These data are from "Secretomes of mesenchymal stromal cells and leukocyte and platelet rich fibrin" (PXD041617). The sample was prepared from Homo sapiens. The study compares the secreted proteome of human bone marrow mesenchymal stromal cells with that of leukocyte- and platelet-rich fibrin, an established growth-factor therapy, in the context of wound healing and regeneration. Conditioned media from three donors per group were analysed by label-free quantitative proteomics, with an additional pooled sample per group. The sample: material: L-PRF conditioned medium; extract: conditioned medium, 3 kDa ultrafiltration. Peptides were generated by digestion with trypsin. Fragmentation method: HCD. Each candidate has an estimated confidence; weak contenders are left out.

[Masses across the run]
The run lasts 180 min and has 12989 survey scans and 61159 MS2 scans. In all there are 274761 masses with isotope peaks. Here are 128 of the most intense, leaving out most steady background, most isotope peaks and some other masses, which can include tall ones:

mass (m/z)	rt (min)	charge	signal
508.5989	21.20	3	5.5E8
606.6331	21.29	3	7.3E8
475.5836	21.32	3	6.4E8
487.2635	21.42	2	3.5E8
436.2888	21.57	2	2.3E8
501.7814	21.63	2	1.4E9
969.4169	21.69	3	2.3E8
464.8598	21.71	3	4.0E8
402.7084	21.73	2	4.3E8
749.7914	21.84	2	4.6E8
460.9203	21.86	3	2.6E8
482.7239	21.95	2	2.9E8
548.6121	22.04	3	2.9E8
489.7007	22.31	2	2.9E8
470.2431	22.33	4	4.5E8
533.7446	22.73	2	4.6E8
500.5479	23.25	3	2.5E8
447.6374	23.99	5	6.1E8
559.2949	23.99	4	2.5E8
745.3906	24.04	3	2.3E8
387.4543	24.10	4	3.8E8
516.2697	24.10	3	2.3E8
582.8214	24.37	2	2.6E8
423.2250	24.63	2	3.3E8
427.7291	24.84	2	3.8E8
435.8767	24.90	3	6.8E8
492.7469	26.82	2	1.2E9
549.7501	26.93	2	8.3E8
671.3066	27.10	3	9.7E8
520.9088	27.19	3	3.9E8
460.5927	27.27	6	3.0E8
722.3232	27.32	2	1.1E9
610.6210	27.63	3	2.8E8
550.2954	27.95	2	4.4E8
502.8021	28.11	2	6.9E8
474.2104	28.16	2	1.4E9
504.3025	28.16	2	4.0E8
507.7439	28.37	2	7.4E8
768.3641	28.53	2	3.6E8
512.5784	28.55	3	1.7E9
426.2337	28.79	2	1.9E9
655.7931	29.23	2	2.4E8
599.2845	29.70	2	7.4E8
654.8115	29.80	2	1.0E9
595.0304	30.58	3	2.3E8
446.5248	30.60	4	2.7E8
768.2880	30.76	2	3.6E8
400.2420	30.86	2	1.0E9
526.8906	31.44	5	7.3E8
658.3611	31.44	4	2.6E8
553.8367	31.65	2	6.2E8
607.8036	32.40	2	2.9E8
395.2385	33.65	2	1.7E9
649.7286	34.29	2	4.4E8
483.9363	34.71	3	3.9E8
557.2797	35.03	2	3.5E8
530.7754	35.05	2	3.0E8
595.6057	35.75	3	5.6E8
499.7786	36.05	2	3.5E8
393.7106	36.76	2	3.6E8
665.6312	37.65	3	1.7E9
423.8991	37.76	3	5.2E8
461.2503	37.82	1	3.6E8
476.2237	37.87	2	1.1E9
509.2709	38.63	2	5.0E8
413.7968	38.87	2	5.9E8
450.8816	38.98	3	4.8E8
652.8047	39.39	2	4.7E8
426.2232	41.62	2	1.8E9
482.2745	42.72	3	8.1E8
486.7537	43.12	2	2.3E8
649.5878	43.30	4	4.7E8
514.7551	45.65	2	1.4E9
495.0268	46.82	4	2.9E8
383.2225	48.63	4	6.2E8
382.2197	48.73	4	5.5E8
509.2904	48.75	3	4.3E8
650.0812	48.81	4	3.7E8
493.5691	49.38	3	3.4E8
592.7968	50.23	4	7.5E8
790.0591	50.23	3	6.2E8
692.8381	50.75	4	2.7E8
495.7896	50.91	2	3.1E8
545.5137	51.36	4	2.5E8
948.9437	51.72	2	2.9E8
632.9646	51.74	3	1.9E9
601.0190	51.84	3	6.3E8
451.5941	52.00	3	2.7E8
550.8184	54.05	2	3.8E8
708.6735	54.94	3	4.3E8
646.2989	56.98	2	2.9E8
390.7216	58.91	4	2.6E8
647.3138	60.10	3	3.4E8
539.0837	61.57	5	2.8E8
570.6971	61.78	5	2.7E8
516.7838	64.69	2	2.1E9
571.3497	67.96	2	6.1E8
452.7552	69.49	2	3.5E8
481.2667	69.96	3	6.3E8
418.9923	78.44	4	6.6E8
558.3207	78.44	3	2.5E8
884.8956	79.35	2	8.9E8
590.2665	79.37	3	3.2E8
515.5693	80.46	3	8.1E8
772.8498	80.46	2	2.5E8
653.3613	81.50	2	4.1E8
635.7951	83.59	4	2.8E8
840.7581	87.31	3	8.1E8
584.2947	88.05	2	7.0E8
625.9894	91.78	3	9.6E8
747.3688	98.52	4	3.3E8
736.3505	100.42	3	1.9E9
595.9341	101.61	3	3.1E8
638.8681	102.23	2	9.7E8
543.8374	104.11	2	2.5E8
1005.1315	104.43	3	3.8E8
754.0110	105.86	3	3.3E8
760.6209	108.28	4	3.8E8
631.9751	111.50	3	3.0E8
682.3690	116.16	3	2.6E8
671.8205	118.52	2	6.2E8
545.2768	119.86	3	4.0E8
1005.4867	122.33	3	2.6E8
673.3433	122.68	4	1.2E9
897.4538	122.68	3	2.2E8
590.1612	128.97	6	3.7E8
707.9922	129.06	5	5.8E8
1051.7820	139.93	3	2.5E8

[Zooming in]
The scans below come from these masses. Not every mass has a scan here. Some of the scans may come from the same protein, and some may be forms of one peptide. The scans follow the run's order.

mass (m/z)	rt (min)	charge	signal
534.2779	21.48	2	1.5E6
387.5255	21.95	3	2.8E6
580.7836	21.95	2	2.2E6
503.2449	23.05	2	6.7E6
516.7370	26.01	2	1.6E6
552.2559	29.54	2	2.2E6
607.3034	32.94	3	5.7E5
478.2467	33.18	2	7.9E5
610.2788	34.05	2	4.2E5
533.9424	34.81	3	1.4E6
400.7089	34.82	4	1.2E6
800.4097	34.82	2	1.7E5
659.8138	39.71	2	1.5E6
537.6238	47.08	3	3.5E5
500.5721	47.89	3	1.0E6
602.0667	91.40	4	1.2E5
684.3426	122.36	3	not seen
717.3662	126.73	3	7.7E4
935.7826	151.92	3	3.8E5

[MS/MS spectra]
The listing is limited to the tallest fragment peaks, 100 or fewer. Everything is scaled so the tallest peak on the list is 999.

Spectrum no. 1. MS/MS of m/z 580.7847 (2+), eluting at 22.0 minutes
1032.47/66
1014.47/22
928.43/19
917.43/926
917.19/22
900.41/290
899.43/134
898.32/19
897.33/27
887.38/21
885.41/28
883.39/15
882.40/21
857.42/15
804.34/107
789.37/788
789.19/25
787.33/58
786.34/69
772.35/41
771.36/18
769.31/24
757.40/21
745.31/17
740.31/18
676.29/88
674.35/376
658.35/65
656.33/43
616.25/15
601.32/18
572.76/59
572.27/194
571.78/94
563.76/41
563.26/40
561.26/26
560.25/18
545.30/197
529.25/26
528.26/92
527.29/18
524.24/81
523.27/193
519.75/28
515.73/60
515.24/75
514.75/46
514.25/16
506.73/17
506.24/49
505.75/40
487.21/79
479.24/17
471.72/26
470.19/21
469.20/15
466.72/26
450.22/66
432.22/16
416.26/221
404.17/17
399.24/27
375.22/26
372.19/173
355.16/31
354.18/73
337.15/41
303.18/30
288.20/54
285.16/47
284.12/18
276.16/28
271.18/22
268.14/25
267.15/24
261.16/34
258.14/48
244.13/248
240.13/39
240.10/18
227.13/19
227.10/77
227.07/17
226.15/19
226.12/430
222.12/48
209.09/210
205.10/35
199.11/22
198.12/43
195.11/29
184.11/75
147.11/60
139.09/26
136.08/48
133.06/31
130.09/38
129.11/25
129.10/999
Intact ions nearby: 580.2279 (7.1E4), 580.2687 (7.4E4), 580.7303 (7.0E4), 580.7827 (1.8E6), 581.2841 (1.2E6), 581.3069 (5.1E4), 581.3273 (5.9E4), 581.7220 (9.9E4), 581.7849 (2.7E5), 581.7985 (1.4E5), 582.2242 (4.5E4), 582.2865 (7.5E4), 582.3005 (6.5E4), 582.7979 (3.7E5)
Possible peptides:
1. KDC(+57.02)VGPEVEK (99%)
Protein: Phosphoglycerate kinase 1 (PGK1, P00558)
Marked peaks:
ion	m/z
y1	147.11
y2	276.16
y3	375.22
y5	601.32
y6	658.35
y7	757.40
y8	917.43
y9	1032.47
b2	244.13
b3	404.17
b5	560.25
b7	786.34
b8	885.41
b9	1014.47
y1-H2O	129.10
y1-NH3	130.09
y2-H2O	258.14
y8-H2O	899.43
y8-NH3	900.41
y8-H2O 2+	450.22
b2-H2O	226.12
b2-NH3	227.10
b7-NH3	769.31
a8	857.42
precursor-H2O 2+	571.78
precursor-NH3 2+	572.27
internal GPE	284.12

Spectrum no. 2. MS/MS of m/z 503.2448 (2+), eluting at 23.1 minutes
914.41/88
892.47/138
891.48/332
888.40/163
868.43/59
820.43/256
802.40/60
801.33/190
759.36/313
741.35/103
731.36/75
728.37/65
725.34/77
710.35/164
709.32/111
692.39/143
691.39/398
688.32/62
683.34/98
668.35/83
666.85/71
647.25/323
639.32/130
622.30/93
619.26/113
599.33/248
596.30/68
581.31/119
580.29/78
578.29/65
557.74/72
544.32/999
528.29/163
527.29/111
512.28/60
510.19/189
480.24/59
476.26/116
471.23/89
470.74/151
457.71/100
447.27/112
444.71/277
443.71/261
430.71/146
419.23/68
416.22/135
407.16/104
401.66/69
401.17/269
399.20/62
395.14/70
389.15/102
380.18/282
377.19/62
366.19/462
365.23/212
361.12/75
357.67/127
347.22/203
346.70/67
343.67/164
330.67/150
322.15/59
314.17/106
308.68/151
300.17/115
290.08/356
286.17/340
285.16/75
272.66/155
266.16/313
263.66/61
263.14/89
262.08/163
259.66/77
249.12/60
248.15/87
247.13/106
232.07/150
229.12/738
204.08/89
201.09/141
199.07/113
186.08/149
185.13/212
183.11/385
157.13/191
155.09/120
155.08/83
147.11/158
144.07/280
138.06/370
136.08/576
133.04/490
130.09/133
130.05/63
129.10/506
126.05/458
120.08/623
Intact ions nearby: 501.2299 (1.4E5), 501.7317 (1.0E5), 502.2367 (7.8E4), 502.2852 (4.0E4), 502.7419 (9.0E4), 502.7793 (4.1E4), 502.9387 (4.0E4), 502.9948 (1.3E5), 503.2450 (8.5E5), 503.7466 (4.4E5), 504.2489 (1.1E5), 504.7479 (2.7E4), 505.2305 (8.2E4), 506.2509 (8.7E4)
Possible peptides:
1. HKVYAC(+57.02)EV (99%)
Protein: Immunoglobulin kappa light chain (P0DOX7) (or a close relative)
Marked peaks:
ion	m/z
y2	247.13
y3	407.16
y7	868.43
b2	266.16
b3	365.23
b4	528.29
b5	599.33
b5 2+	300.17
b6	759.36
b6 2+	380.18
b7	888.40
b7 2+	444.71
y2-H2O	229.12
y3-H2O	389.15
b2-H2O	248.15
b3-H2O	347.22
b5-H2O	581.31
b6-H2O	741.35
a6	731.36
internal AC(+57.02)E	361.12
internal YAC(+57.02)	395.14
imm(C(cam))	133.04
imm(Y)	136.08

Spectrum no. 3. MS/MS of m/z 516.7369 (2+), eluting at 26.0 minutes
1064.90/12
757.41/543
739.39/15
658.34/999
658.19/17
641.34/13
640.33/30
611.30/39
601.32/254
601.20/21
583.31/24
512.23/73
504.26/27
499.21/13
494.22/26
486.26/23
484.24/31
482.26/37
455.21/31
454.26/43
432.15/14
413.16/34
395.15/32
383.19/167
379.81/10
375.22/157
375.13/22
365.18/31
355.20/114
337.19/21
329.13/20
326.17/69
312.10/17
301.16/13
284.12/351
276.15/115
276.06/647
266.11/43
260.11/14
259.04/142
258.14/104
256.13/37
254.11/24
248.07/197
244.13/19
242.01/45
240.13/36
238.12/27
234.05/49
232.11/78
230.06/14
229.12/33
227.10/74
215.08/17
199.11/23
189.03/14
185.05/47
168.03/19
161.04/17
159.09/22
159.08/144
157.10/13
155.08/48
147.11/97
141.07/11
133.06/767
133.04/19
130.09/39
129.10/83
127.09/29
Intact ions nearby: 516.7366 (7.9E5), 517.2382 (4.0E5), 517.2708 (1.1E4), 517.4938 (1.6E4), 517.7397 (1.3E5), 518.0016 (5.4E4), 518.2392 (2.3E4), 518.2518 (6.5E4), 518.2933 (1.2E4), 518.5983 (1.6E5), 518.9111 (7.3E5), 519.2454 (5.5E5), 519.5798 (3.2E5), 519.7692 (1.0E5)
Relative to scan 1, the neutral mass is about 128.10 Da lighter. The peaks in common include scan 1's y1, y2, y3, y5, y6 and y7. Moved by the same mass: scan 1's b3 to 276.06 (b2 here).
Possible peptides:
1. DC(+57.02)VGPEVEK (99%)
Protein: Phosphoglycerate kinase 1 (PGK1, P00558)
Marked peaks:
ion	m/z
y1	147.11
y2	276.15
y3	375.22
y4	504.26
y5	601.32
y5 2+	301.16
y6	658.34
y7	757.41
b2	276.06
b3	375.13
y1-H2O	129.10
y1-NH3	130.09
y2-H2O	258.14
y4-H2O	486.26
y5-H2O	583.31
y6-H2O	640.33
a2	248.07
internal GP-CO	127.09
internal GP	155.08
internal VG	157.10
internal PE-CO	199.11
internal PE	227.10
internal EV	229.12
internal C(+57.02)V-CO	232.11
internal C(+57.02)V	260.11
internal GPE-H2O	266.11
internal GPE	284.12
internal PEV	326.17
internal VGPE	383.19
internal PEVE	455.21
imm(C(cam))	133.04

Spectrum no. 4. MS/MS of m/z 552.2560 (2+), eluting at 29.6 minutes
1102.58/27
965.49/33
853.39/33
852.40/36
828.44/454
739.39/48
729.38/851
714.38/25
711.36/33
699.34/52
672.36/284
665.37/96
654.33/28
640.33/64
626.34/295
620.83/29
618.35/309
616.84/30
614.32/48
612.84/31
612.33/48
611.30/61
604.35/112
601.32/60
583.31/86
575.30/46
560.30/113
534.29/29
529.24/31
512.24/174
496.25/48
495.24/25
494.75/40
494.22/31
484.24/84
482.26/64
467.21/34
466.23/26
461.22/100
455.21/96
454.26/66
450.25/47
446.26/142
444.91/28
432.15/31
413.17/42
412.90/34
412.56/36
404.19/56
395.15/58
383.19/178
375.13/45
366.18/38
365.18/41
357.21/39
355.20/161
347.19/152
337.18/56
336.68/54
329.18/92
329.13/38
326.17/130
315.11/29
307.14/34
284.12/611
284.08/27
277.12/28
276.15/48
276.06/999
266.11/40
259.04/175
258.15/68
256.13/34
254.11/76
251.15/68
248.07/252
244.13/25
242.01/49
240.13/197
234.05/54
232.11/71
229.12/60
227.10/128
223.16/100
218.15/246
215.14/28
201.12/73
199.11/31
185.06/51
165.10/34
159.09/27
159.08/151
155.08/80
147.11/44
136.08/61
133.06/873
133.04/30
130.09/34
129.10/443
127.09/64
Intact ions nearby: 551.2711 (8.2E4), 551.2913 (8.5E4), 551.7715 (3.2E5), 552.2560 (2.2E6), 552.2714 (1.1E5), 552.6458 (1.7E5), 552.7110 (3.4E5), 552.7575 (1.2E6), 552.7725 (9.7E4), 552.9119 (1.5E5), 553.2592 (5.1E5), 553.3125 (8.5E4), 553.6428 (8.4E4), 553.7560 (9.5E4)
Relative to scan 3, the neutral mass is about 71.04 Da heavier. Shared peaks include scan 3's b2 and b3. Shifted by that mass: that scan's y1 to 218.15 (y2 here), y2 to 347.19 (y3 here), y3 to 446.26 (y4 here), y4 to 575.30 (y5 here), y5 to 672.36 (y6 here).
Possible peptides:
1. DC(+57.02)VGPEVEKA (99%)
Protein: Phosphoglycerate kinase 1 (PGK1, P00558)
Marked peaks:
ion	m/z
y2	218.15
y3	347.19
y4	446.26
y5	575.30
y6	672.36
y6 2+	336.68
y7	729.38
y8	828.44
y9 2+	494.75
b2	276.06
b3	375.13
b4	432.15
y2-NH3	201.12
y3-H2O	329.18
y7-H2O	711.36
a2	248.07
internal GPE-H2O	266.11
internal GPE	284.12
internal PEV	326.17
internal VEK	357.21
internal VGPE	383.19
internal PEVEK	583.31
imm(C(cam))	133.04

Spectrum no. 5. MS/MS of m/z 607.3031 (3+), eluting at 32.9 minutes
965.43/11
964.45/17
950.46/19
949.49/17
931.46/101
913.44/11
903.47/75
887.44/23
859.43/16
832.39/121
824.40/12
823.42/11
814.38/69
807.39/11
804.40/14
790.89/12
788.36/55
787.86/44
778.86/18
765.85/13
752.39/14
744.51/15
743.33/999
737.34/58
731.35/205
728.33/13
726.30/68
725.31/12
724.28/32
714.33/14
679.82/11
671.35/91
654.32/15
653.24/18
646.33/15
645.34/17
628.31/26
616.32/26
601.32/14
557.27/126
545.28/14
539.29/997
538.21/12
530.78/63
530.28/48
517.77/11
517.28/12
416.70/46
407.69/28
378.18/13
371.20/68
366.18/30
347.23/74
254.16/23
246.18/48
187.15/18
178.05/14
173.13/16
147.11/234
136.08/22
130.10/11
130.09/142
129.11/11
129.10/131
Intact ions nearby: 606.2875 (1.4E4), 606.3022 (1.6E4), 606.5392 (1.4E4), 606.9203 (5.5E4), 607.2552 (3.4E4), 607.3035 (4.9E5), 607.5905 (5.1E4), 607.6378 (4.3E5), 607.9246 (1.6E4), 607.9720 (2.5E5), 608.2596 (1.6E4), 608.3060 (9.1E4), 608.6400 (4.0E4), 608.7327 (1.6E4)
Possible peptides:
1. RVDADADPRQYADTVK (99%)
Protein: Monocyte differentiation antigen CD14 (CD14, P08571)
Marked peaks:
ion	m/z
y1	147.11
y2	246.18
y3	347.23
y9 2+	539.29
y15 2+	832.39
b3	371.20
b5	557.27
b6	628.31
b7	743.33
b12 2+	679.82
b13 2+	737.34
b14 2+	787.86
y1-H2O	129.10
y1-NH3	130.09
y7-NH3	807.39
y9-H2O 2+	530.28
y9-NH3 2+	530.78
b7-H2O	725.31
b7-NH3	726.30
b13-H2O 2+	728.33
b14-H2O 2+	778.86
a1	129.11
internal PR	254.16
internal PRQY	545.28
internal PRQYA	616.32
internal PRQYAD	731.35
imm(Y)	136.08
b14 2+ isotope	788.36

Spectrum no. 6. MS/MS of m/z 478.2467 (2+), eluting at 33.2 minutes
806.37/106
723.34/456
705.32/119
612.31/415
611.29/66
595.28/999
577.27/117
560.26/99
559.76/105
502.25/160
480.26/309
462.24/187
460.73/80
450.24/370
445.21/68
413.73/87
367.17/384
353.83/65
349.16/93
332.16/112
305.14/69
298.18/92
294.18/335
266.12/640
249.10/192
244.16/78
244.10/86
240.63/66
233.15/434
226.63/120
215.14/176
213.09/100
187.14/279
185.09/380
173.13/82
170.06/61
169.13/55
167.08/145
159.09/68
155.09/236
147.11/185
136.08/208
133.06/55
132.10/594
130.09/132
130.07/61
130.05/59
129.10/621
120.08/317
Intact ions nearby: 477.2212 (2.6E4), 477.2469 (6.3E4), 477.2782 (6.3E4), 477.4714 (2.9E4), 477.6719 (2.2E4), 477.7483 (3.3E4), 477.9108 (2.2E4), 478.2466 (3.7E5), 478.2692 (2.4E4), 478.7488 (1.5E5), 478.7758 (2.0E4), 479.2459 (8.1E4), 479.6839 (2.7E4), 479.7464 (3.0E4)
Possible peptides: no peptide assigned

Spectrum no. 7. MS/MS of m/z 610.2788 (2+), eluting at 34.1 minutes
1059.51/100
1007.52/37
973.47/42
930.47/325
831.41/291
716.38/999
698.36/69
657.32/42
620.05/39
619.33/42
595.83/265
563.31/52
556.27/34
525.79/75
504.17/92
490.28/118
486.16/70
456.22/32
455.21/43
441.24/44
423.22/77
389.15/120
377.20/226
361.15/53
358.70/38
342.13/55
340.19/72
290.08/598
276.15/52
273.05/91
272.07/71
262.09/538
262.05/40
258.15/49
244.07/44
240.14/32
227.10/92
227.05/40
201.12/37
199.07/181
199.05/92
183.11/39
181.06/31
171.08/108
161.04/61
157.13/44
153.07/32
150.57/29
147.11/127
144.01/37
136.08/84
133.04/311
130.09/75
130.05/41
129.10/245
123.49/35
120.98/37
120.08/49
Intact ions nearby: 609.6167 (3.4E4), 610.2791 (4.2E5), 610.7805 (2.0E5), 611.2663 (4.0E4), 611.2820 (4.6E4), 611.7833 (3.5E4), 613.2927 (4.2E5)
Possible peptides:
1. C(+57.02)EVDPELTEK (99%)
Protein: Glia maturation factor gamma (GMFG, O60234)
Marked peaks:
ion	m/z
y1	147.11
y2	276.15
y3	377.20
y4	490.28
y5	619.33
y6	716.38
y6 2+	358.70
y7	831.41
y8	930.47
y9	1059.51
b2	290.08
b3	389.15
b4	504.17
y1-H2O	129.10
y1-NH3	130.09
y2-H2O	258.15
y6-H2O	698.36
b2-H2O	272.07
b4-H2O	486.16
a1	133.04
a2	262.09
a3	361.15
internal PE	227.10
internal PEL	340.19
internal DPE	342.13
internal PELT	441.24
internal DPEL	455.21

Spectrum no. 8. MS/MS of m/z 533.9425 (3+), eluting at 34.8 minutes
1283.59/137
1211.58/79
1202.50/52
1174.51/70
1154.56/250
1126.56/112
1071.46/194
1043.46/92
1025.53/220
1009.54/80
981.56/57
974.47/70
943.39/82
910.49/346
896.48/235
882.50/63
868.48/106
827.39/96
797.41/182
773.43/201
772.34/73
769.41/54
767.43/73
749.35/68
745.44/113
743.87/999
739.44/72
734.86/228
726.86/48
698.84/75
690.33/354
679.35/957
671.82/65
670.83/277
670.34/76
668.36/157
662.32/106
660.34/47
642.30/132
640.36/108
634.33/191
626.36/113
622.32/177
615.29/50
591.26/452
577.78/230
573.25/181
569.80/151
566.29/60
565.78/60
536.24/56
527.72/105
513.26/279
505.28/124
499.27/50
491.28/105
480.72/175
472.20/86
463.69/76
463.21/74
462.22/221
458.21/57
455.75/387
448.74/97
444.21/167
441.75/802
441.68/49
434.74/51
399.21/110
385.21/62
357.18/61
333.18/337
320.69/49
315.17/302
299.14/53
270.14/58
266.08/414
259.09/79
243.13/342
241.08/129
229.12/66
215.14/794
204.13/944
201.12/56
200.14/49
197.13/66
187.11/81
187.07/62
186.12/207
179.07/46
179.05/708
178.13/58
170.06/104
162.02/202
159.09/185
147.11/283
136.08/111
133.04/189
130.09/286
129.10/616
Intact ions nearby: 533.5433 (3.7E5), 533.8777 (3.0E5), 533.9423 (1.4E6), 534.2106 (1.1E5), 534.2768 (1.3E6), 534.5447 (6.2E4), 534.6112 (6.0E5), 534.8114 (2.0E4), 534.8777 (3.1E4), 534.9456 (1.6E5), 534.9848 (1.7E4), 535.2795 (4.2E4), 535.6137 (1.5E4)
Possible peptides:
1. LENLRFHVEEEGK (99%)
Protein: Phosphoglycerate kinase 1 (PGK1, P00558) (or a close relative)
Marked peaks:
ion	m/z
y1	147.11
y2	204.13
y3	333.18
y4	462.22
y5	591.26
y6	690.33
y7	827.39
y9 2+	565.78
y10 2+	622.32
y11 2+	679.35
y12 2+	743.87
b2	243.13
b3	357.18
b5	626.36
b6	773.43
b7	910.49
b7 2+	455.75
b8 2+	505.28
b9 2+	569.80
b10 2+	634.33
b11 2+	698.84
y1-H2O	129.10
y1-NH3	130.09
y2-H2O	186.12
y2-NH3	187.11
y3-H2O	315.17
y4-H2O	444.21
y5-H2O	573.25
y11-H2O 2+	670.34
y11-NH3 2+	670.83
y12-H2O 2+	734.86
a2	215.14
a6	745.44
internal EG	187.07
internal VE-CO	201.12
internal VE	229.12
internal EE-H2O	241.08
internal EE	259.09
y9 2+ isotope	566.29

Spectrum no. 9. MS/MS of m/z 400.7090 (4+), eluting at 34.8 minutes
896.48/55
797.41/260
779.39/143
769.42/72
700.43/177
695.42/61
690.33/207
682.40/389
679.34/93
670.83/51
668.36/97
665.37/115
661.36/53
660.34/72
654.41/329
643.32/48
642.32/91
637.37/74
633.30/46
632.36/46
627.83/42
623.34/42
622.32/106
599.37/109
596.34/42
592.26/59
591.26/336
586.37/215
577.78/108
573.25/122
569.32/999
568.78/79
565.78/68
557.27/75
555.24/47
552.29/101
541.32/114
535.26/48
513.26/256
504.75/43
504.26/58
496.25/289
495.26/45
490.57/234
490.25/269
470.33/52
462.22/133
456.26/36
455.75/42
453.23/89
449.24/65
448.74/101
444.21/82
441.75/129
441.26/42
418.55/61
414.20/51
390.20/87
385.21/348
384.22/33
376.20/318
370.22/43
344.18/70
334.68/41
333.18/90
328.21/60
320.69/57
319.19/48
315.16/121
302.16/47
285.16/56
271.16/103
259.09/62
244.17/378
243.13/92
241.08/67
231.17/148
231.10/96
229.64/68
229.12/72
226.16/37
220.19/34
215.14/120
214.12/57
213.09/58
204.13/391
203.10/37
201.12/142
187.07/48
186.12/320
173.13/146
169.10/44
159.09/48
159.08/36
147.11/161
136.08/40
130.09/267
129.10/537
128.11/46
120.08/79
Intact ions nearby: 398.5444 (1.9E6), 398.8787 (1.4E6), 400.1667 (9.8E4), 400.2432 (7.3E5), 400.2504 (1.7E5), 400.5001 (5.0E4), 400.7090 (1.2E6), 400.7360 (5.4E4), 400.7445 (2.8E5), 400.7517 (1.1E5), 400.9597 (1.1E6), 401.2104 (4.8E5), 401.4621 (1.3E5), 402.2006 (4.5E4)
The same neutral mass as scan 8, in a different charge state and at about the same time. Shared peaks include that scan's y2, y3, y4, y5, y6, y9 2+, y10 2+ and y11 2+.
Possible peptides:
1. LENLRFHVEEEGK (99%)
Protein: Phosphoglycerate kinase 1 (PGK1, P00558) (or a close relative)
Marked peaks:
ion	m/z
y1	147.11
y2	204.13
y3	333.18
y4	462.22
y5	591.26
y6	690.33
y7 2+	414.20
y9 2+	565.78
y10 2+	622.32
y11 2+	679.34
y11 3+	453.23
y12 3+	496.25
b2	243.13
b7 2+	455.75
y1-H2O	129.10
y1-NH3	130.09
y2-H2O	186.12
y3-H2O	315.16
y4-H2O	444.21
y5-H2O	573.25
y9-NH3 2+	557.27
y11-NH3 2+	670.83
a2	215.14
imm(F)	120.08

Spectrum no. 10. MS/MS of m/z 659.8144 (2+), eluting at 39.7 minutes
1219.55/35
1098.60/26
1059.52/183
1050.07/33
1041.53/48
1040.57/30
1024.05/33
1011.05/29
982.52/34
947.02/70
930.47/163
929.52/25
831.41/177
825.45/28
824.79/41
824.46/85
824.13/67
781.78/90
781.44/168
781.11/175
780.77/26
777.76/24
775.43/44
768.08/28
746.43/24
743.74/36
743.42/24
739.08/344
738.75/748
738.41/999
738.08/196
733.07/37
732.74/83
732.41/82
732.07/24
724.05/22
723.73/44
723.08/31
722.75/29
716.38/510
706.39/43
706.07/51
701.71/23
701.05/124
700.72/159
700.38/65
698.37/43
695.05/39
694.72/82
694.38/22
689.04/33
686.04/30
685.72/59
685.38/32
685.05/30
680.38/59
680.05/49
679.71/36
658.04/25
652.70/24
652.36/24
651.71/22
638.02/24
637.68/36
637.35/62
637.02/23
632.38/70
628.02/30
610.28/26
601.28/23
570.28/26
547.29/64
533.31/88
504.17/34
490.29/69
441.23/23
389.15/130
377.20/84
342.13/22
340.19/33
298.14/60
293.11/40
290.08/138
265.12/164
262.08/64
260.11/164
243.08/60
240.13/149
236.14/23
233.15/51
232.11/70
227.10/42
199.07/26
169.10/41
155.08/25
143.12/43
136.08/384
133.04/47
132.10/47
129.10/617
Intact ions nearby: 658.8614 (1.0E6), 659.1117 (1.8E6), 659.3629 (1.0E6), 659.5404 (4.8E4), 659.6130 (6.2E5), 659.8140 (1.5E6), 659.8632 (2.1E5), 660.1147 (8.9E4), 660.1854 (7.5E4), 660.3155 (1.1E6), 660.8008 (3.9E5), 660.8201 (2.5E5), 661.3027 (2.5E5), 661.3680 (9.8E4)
Against scan 7, this peptide measures about 99.07 Da heavier. Recurring here: scan 7's y3, y4, y6, y7, y8 and y9. Shifted by that mass: that scan's b2 to 389.15 (b3 here).
Possible peptides:
1. VC(+57.02)EVDPELTEK (99%)
Protein: Glia maturation factor gamma (GMFG, O60234)
Marked peaks:
ion	m/z
y3	377.20
y4	490.29
y6	716.38
y7	831.41
y8	930.47
y9	1059.52
y10	1219.55
y10 2+	610.28
b2	260.11
b3	389.15
y1-H2O	129.10
y6-H2O	698.37
y10-H2O 2+	601.28
a2	232.11
imm(C(cam))	133.04

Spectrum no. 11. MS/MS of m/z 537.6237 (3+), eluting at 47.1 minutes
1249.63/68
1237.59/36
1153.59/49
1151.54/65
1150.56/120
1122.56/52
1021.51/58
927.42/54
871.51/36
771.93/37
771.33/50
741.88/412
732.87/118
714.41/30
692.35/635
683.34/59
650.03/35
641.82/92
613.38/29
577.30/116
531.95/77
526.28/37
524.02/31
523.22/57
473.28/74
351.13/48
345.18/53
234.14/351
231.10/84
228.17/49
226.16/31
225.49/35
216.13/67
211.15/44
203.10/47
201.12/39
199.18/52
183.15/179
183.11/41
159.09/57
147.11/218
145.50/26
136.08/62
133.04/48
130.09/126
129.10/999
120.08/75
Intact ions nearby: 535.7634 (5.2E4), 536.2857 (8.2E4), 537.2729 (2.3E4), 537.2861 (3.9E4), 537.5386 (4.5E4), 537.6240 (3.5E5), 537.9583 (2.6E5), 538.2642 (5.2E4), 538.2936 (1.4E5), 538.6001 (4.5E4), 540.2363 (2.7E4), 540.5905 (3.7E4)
Possible peptides:
1. KVTELLRTFC(+57.02)ESK (99%)
Protein: Syntaxin-binding protein 2 (STXBP2, Q15833)
Marked peaks:
ion	m/z
y1	147.11
y2	234.14
y4	523.22
y6	771.33
y7	927.42
y9	1153.59
y9 2+	577.30
y10 2+	641.82
y11 2+	692.35
y12 2+	741.88
b2	228.17
b12 2+	732.87
y1-H2O	129.10
y1-NH3	130.09
y2-H2O	216.13
y3-H2O	345.18
y11-H2O 2+	683.34
b2-NH3	211.15
precursor-NH3 3+	531.95
internal VT-H2O	183.11
internal VT	201.12
internal TE-CO	203.10
internal TE	231.10
imm(F)	120.08
imm(C(cam))	133.04

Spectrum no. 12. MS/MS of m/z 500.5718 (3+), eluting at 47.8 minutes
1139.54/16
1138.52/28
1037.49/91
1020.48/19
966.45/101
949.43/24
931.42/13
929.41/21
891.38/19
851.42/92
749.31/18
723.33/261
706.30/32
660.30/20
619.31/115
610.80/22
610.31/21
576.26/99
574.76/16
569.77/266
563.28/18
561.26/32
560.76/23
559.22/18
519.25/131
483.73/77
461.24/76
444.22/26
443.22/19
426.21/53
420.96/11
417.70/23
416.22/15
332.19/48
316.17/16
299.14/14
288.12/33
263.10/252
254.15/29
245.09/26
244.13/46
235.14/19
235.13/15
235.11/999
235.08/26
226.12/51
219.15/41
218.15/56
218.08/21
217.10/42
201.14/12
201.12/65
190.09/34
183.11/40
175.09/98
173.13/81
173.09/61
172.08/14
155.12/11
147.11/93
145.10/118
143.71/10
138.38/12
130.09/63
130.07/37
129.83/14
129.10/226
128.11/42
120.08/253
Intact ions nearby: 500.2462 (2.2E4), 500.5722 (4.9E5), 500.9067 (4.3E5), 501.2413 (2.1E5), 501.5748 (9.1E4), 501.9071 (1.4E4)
Possible peptides:
1. DFVTADKFDENAK (99%)
Protein: Phosphoglycerate kinase 1 (PGK1, P00558)
Marked peaks:
ion	m/z
y1	147.11
y2	218.15
y3	332.19
y4	461.24
y5	576.26
y6	723.33
y7	851.42
y7 2+	426.21
y8	966.45
y8 2+	483.73
y9	1037.49
y9 2+	519.25
y10 2+	569.77
y11 2+	619.31
b2	263.10
y1-H2O	129.10
y1-NH3	130.09
y2-NH3	201.12
y4-H2O	443.22
y6-NH3	706.30
y7-NH3 2+	417.70
y8-NH3	949.43
y10-H2O 2+	560.76
y10-NH3 2+	561.26
y11-H2O 2+	610.31
y11-NH3 2+	610.80
b2-H2O	245.09
a2	235.11
internal TA-CO	145.10
internal TA	173.09
internal DK	244.13
internal TAD	288.12
internal TADK	416.22
imm(F)	120.08

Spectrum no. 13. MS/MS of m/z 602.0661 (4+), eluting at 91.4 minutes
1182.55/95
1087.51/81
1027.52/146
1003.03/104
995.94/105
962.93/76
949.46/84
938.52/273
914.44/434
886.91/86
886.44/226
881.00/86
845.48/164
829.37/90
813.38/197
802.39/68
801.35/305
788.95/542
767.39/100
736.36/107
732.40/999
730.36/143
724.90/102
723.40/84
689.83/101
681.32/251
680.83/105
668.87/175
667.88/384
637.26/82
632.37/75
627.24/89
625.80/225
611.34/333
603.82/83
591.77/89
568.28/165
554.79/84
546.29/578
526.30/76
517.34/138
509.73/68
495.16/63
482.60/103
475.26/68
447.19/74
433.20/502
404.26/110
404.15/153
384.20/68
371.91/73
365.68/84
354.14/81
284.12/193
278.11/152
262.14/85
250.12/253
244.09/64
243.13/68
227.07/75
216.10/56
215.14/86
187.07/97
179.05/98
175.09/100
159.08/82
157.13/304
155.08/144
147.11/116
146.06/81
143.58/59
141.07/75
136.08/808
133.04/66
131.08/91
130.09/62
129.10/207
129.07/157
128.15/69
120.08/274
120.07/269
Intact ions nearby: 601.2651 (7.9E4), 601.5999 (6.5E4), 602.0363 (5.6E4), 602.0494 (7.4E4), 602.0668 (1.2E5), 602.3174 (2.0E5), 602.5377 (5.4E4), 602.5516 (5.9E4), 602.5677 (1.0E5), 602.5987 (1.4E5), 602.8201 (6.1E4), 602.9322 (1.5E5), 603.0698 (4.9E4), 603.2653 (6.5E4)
Possible peptides:
1. GAGTNEDALIEILTTRTSRQMK (99%)
Protein: Annexin A3 (ANXA3, P12429)
Marked peaks:
ion	m/z
y1	147.11
y9 2+	554.79
y10 2+	611.34
y11 2+	667.88
y12 2+	732.40
y13 2+	788.95
y13 3+	526.30
y14 2+	845.48
y15 2+	881.00
y16 2+	938.52
y17 2+	1003.03
b2	129.07
b9	829.37
y1-H2O	129.10
y1-NH3	130.09
y9-NH3 2+	546.29
y12-H2O 2+	723.40
b7-H2O	627.24

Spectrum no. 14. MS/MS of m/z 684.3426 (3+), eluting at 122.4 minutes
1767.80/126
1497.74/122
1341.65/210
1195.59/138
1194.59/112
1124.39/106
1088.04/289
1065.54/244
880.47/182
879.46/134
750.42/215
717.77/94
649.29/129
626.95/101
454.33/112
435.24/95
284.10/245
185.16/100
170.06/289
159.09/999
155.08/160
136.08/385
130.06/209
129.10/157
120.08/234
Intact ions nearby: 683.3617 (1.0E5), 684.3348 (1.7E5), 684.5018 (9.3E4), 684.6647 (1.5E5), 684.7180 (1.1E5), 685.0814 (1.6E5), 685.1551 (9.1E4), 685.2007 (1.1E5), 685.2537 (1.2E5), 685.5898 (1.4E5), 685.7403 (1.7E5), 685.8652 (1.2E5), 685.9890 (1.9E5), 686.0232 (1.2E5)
Possible peptides:
1. WNGPVGVFEWEAFARGTK (90%)
Protein: Phosphoglycerate kinase 1 (PGK1, P00558)
Marked peaks:
ion	m/z
y7	750.42
y8	879.46
y9	1065.54
y10	1194.59
y11	1341.65
y13	1497.74
y1-H2O	129.10
b2-NH3	284.10
internal GP	155.08
imm(F)	120.08
imm(W)	159.09
y10 isotope	1195.59

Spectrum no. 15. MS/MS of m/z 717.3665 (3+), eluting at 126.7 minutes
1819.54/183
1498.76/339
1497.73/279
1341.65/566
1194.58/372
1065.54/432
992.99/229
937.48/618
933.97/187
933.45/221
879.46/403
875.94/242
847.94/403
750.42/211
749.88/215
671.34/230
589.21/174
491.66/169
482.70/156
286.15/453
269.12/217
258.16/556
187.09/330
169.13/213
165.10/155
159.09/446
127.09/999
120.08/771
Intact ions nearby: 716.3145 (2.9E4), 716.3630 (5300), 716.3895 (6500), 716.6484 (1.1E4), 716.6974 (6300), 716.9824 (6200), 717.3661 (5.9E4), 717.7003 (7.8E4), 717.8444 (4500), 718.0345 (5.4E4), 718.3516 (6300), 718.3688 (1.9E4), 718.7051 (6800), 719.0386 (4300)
Compared with scan 14, the neutral mass is about 99.07 Da heavier. Shared peaks include scan 14's y7, y8, y9, y10, y11 and y13.
Possible peptides:
1. VWNGPVGVFEWEAFARGTK (90%)
Protein: Phosphoglycerate kinase 1 (PGK1, P00558)
Marked peaks:
ion	m/z
y7	750.42
y8	879.46
y9	1065.54
y10	1194.58
y11	1341.65
y13	1497.73
y16 2+	875.94
b2	286.15
a2	258.16
internal NGP	269.12
imm(F)	120.08
imm(W)	159.09

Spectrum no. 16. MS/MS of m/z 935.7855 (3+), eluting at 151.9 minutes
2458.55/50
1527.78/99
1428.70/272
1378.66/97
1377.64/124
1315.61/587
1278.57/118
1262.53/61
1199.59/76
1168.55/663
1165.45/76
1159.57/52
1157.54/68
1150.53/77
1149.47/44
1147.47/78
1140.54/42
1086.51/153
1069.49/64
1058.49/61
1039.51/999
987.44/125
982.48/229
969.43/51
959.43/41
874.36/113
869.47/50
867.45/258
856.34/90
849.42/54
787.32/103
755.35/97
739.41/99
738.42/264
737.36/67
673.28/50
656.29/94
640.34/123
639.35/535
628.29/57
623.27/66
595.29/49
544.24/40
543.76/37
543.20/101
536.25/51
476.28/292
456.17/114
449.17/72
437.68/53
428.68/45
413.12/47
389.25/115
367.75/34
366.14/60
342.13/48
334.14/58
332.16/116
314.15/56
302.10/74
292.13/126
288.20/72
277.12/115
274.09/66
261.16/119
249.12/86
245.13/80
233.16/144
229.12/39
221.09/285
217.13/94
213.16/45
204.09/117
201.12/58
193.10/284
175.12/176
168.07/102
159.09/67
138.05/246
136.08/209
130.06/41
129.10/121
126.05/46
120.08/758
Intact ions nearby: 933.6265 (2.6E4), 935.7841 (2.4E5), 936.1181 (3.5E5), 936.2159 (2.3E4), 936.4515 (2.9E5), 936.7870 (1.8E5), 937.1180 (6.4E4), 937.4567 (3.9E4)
Possible peptides:
1. GYAPFSPDENSLVLFEGDEVYSTIR (99%)
Protein: Semaphorin-7A (SEMA7A, O75326)
Marked peaks:
ion	m/z
y1	175.12
y2	288.20
y3	389.25
y4	476.28
y5	639.35
y6	738.42
y7	867.45
y8	982.48
y9	1039.51
y10	1168.55
y11	1315.61
y12	1428.70
y13	1527.78
b2	221.09
b3	292.13
b5	536.25
b6	623.27
b12	1278.57
b13	1377.64
y10-H2O	1150.53
b11-H2O	1147.47
a2	193.10
a6	595.29
internal SL	201.12
internal LV	213.16
internal PF-CO	217.13
internal EV	229.12
internal LF-CO	233.16
internal PF	245.13
internal FE-CO	249.12
internal LF	261.16
internal FE	277.12
internal EGD	302.10
internal YAP	332.16
internal FEG	334.14
internal PDE	342.13
internal FEGD	449.17
internal PDEN	456.17
internal PFSPD	544.24
internal PDENSL	656.29
internal PFSPDE	673.28
imm(F)	120.08
imm(Y)	136.08

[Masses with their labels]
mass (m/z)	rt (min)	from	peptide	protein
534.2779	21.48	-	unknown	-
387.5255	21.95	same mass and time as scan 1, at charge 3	KDC(+57.02)VGPEVEK	PGK1
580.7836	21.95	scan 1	KDC(+57.02)VGPEVEK	PGK1
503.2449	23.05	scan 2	HKVYAC(+57.02)EV	Immunoglobulin kappa light chain (P0DOX7) (or a close relative)
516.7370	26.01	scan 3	DC(+57.02)VGPEVEK	PGK1
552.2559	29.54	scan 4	DC(+57.02)VGPEVEKA	PGK1
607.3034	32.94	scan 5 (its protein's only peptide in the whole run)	RVDADADPRQYADTVK	CD14 (rests on one peptide)
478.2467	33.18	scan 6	unknown	-
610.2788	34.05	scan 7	C(+57.02)EVDPELTEK	GMFG
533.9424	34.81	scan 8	LENLRFHVEEEGK	PGK1 (or a close relative)
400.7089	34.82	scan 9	LENLRFHVEEEGK	PGK1 (or a close relative)
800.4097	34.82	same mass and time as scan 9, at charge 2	LENLRFHVEEEGK	PGK1 (or a close relative)
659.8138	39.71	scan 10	VC(+57.02)EVDPELTEK	GMFG
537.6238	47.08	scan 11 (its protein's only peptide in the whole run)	KVTELLRTFC(+57.02)ESK	STXBP2 (rests on one peptide)
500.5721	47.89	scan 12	DFVTADKFDENAK	PGK1
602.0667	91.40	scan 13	GAGTNEDALIEILTTRTSRQMK	ANXA3
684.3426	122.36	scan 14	WNGPVGVFEWEAFARGTK	PGK1
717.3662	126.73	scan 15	VWNGPVGVFEWEAFARGTK	PGK1
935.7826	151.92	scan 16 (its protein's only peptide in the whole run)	GYAPFSPDENSLVLFEGDEVYSTIR	SEMA7A (rests on one peptide)

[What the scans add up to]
- Scans 1, 3, 4, 8, 9, 12, 14 and 15: 7 peptides of Phosphoglycerate kinase 1 (PGK1, P00558). These scans cover residues 97-107, 119-131, 285-297 and 335-353 of its 417 residues. 1 of the peptides could also come from a close relative.
- Scans 7 and 10: 2 peptides of Glia maturation factor gamma (GMFG, O60234). These scans cover residues 7-17 of its 142 residues.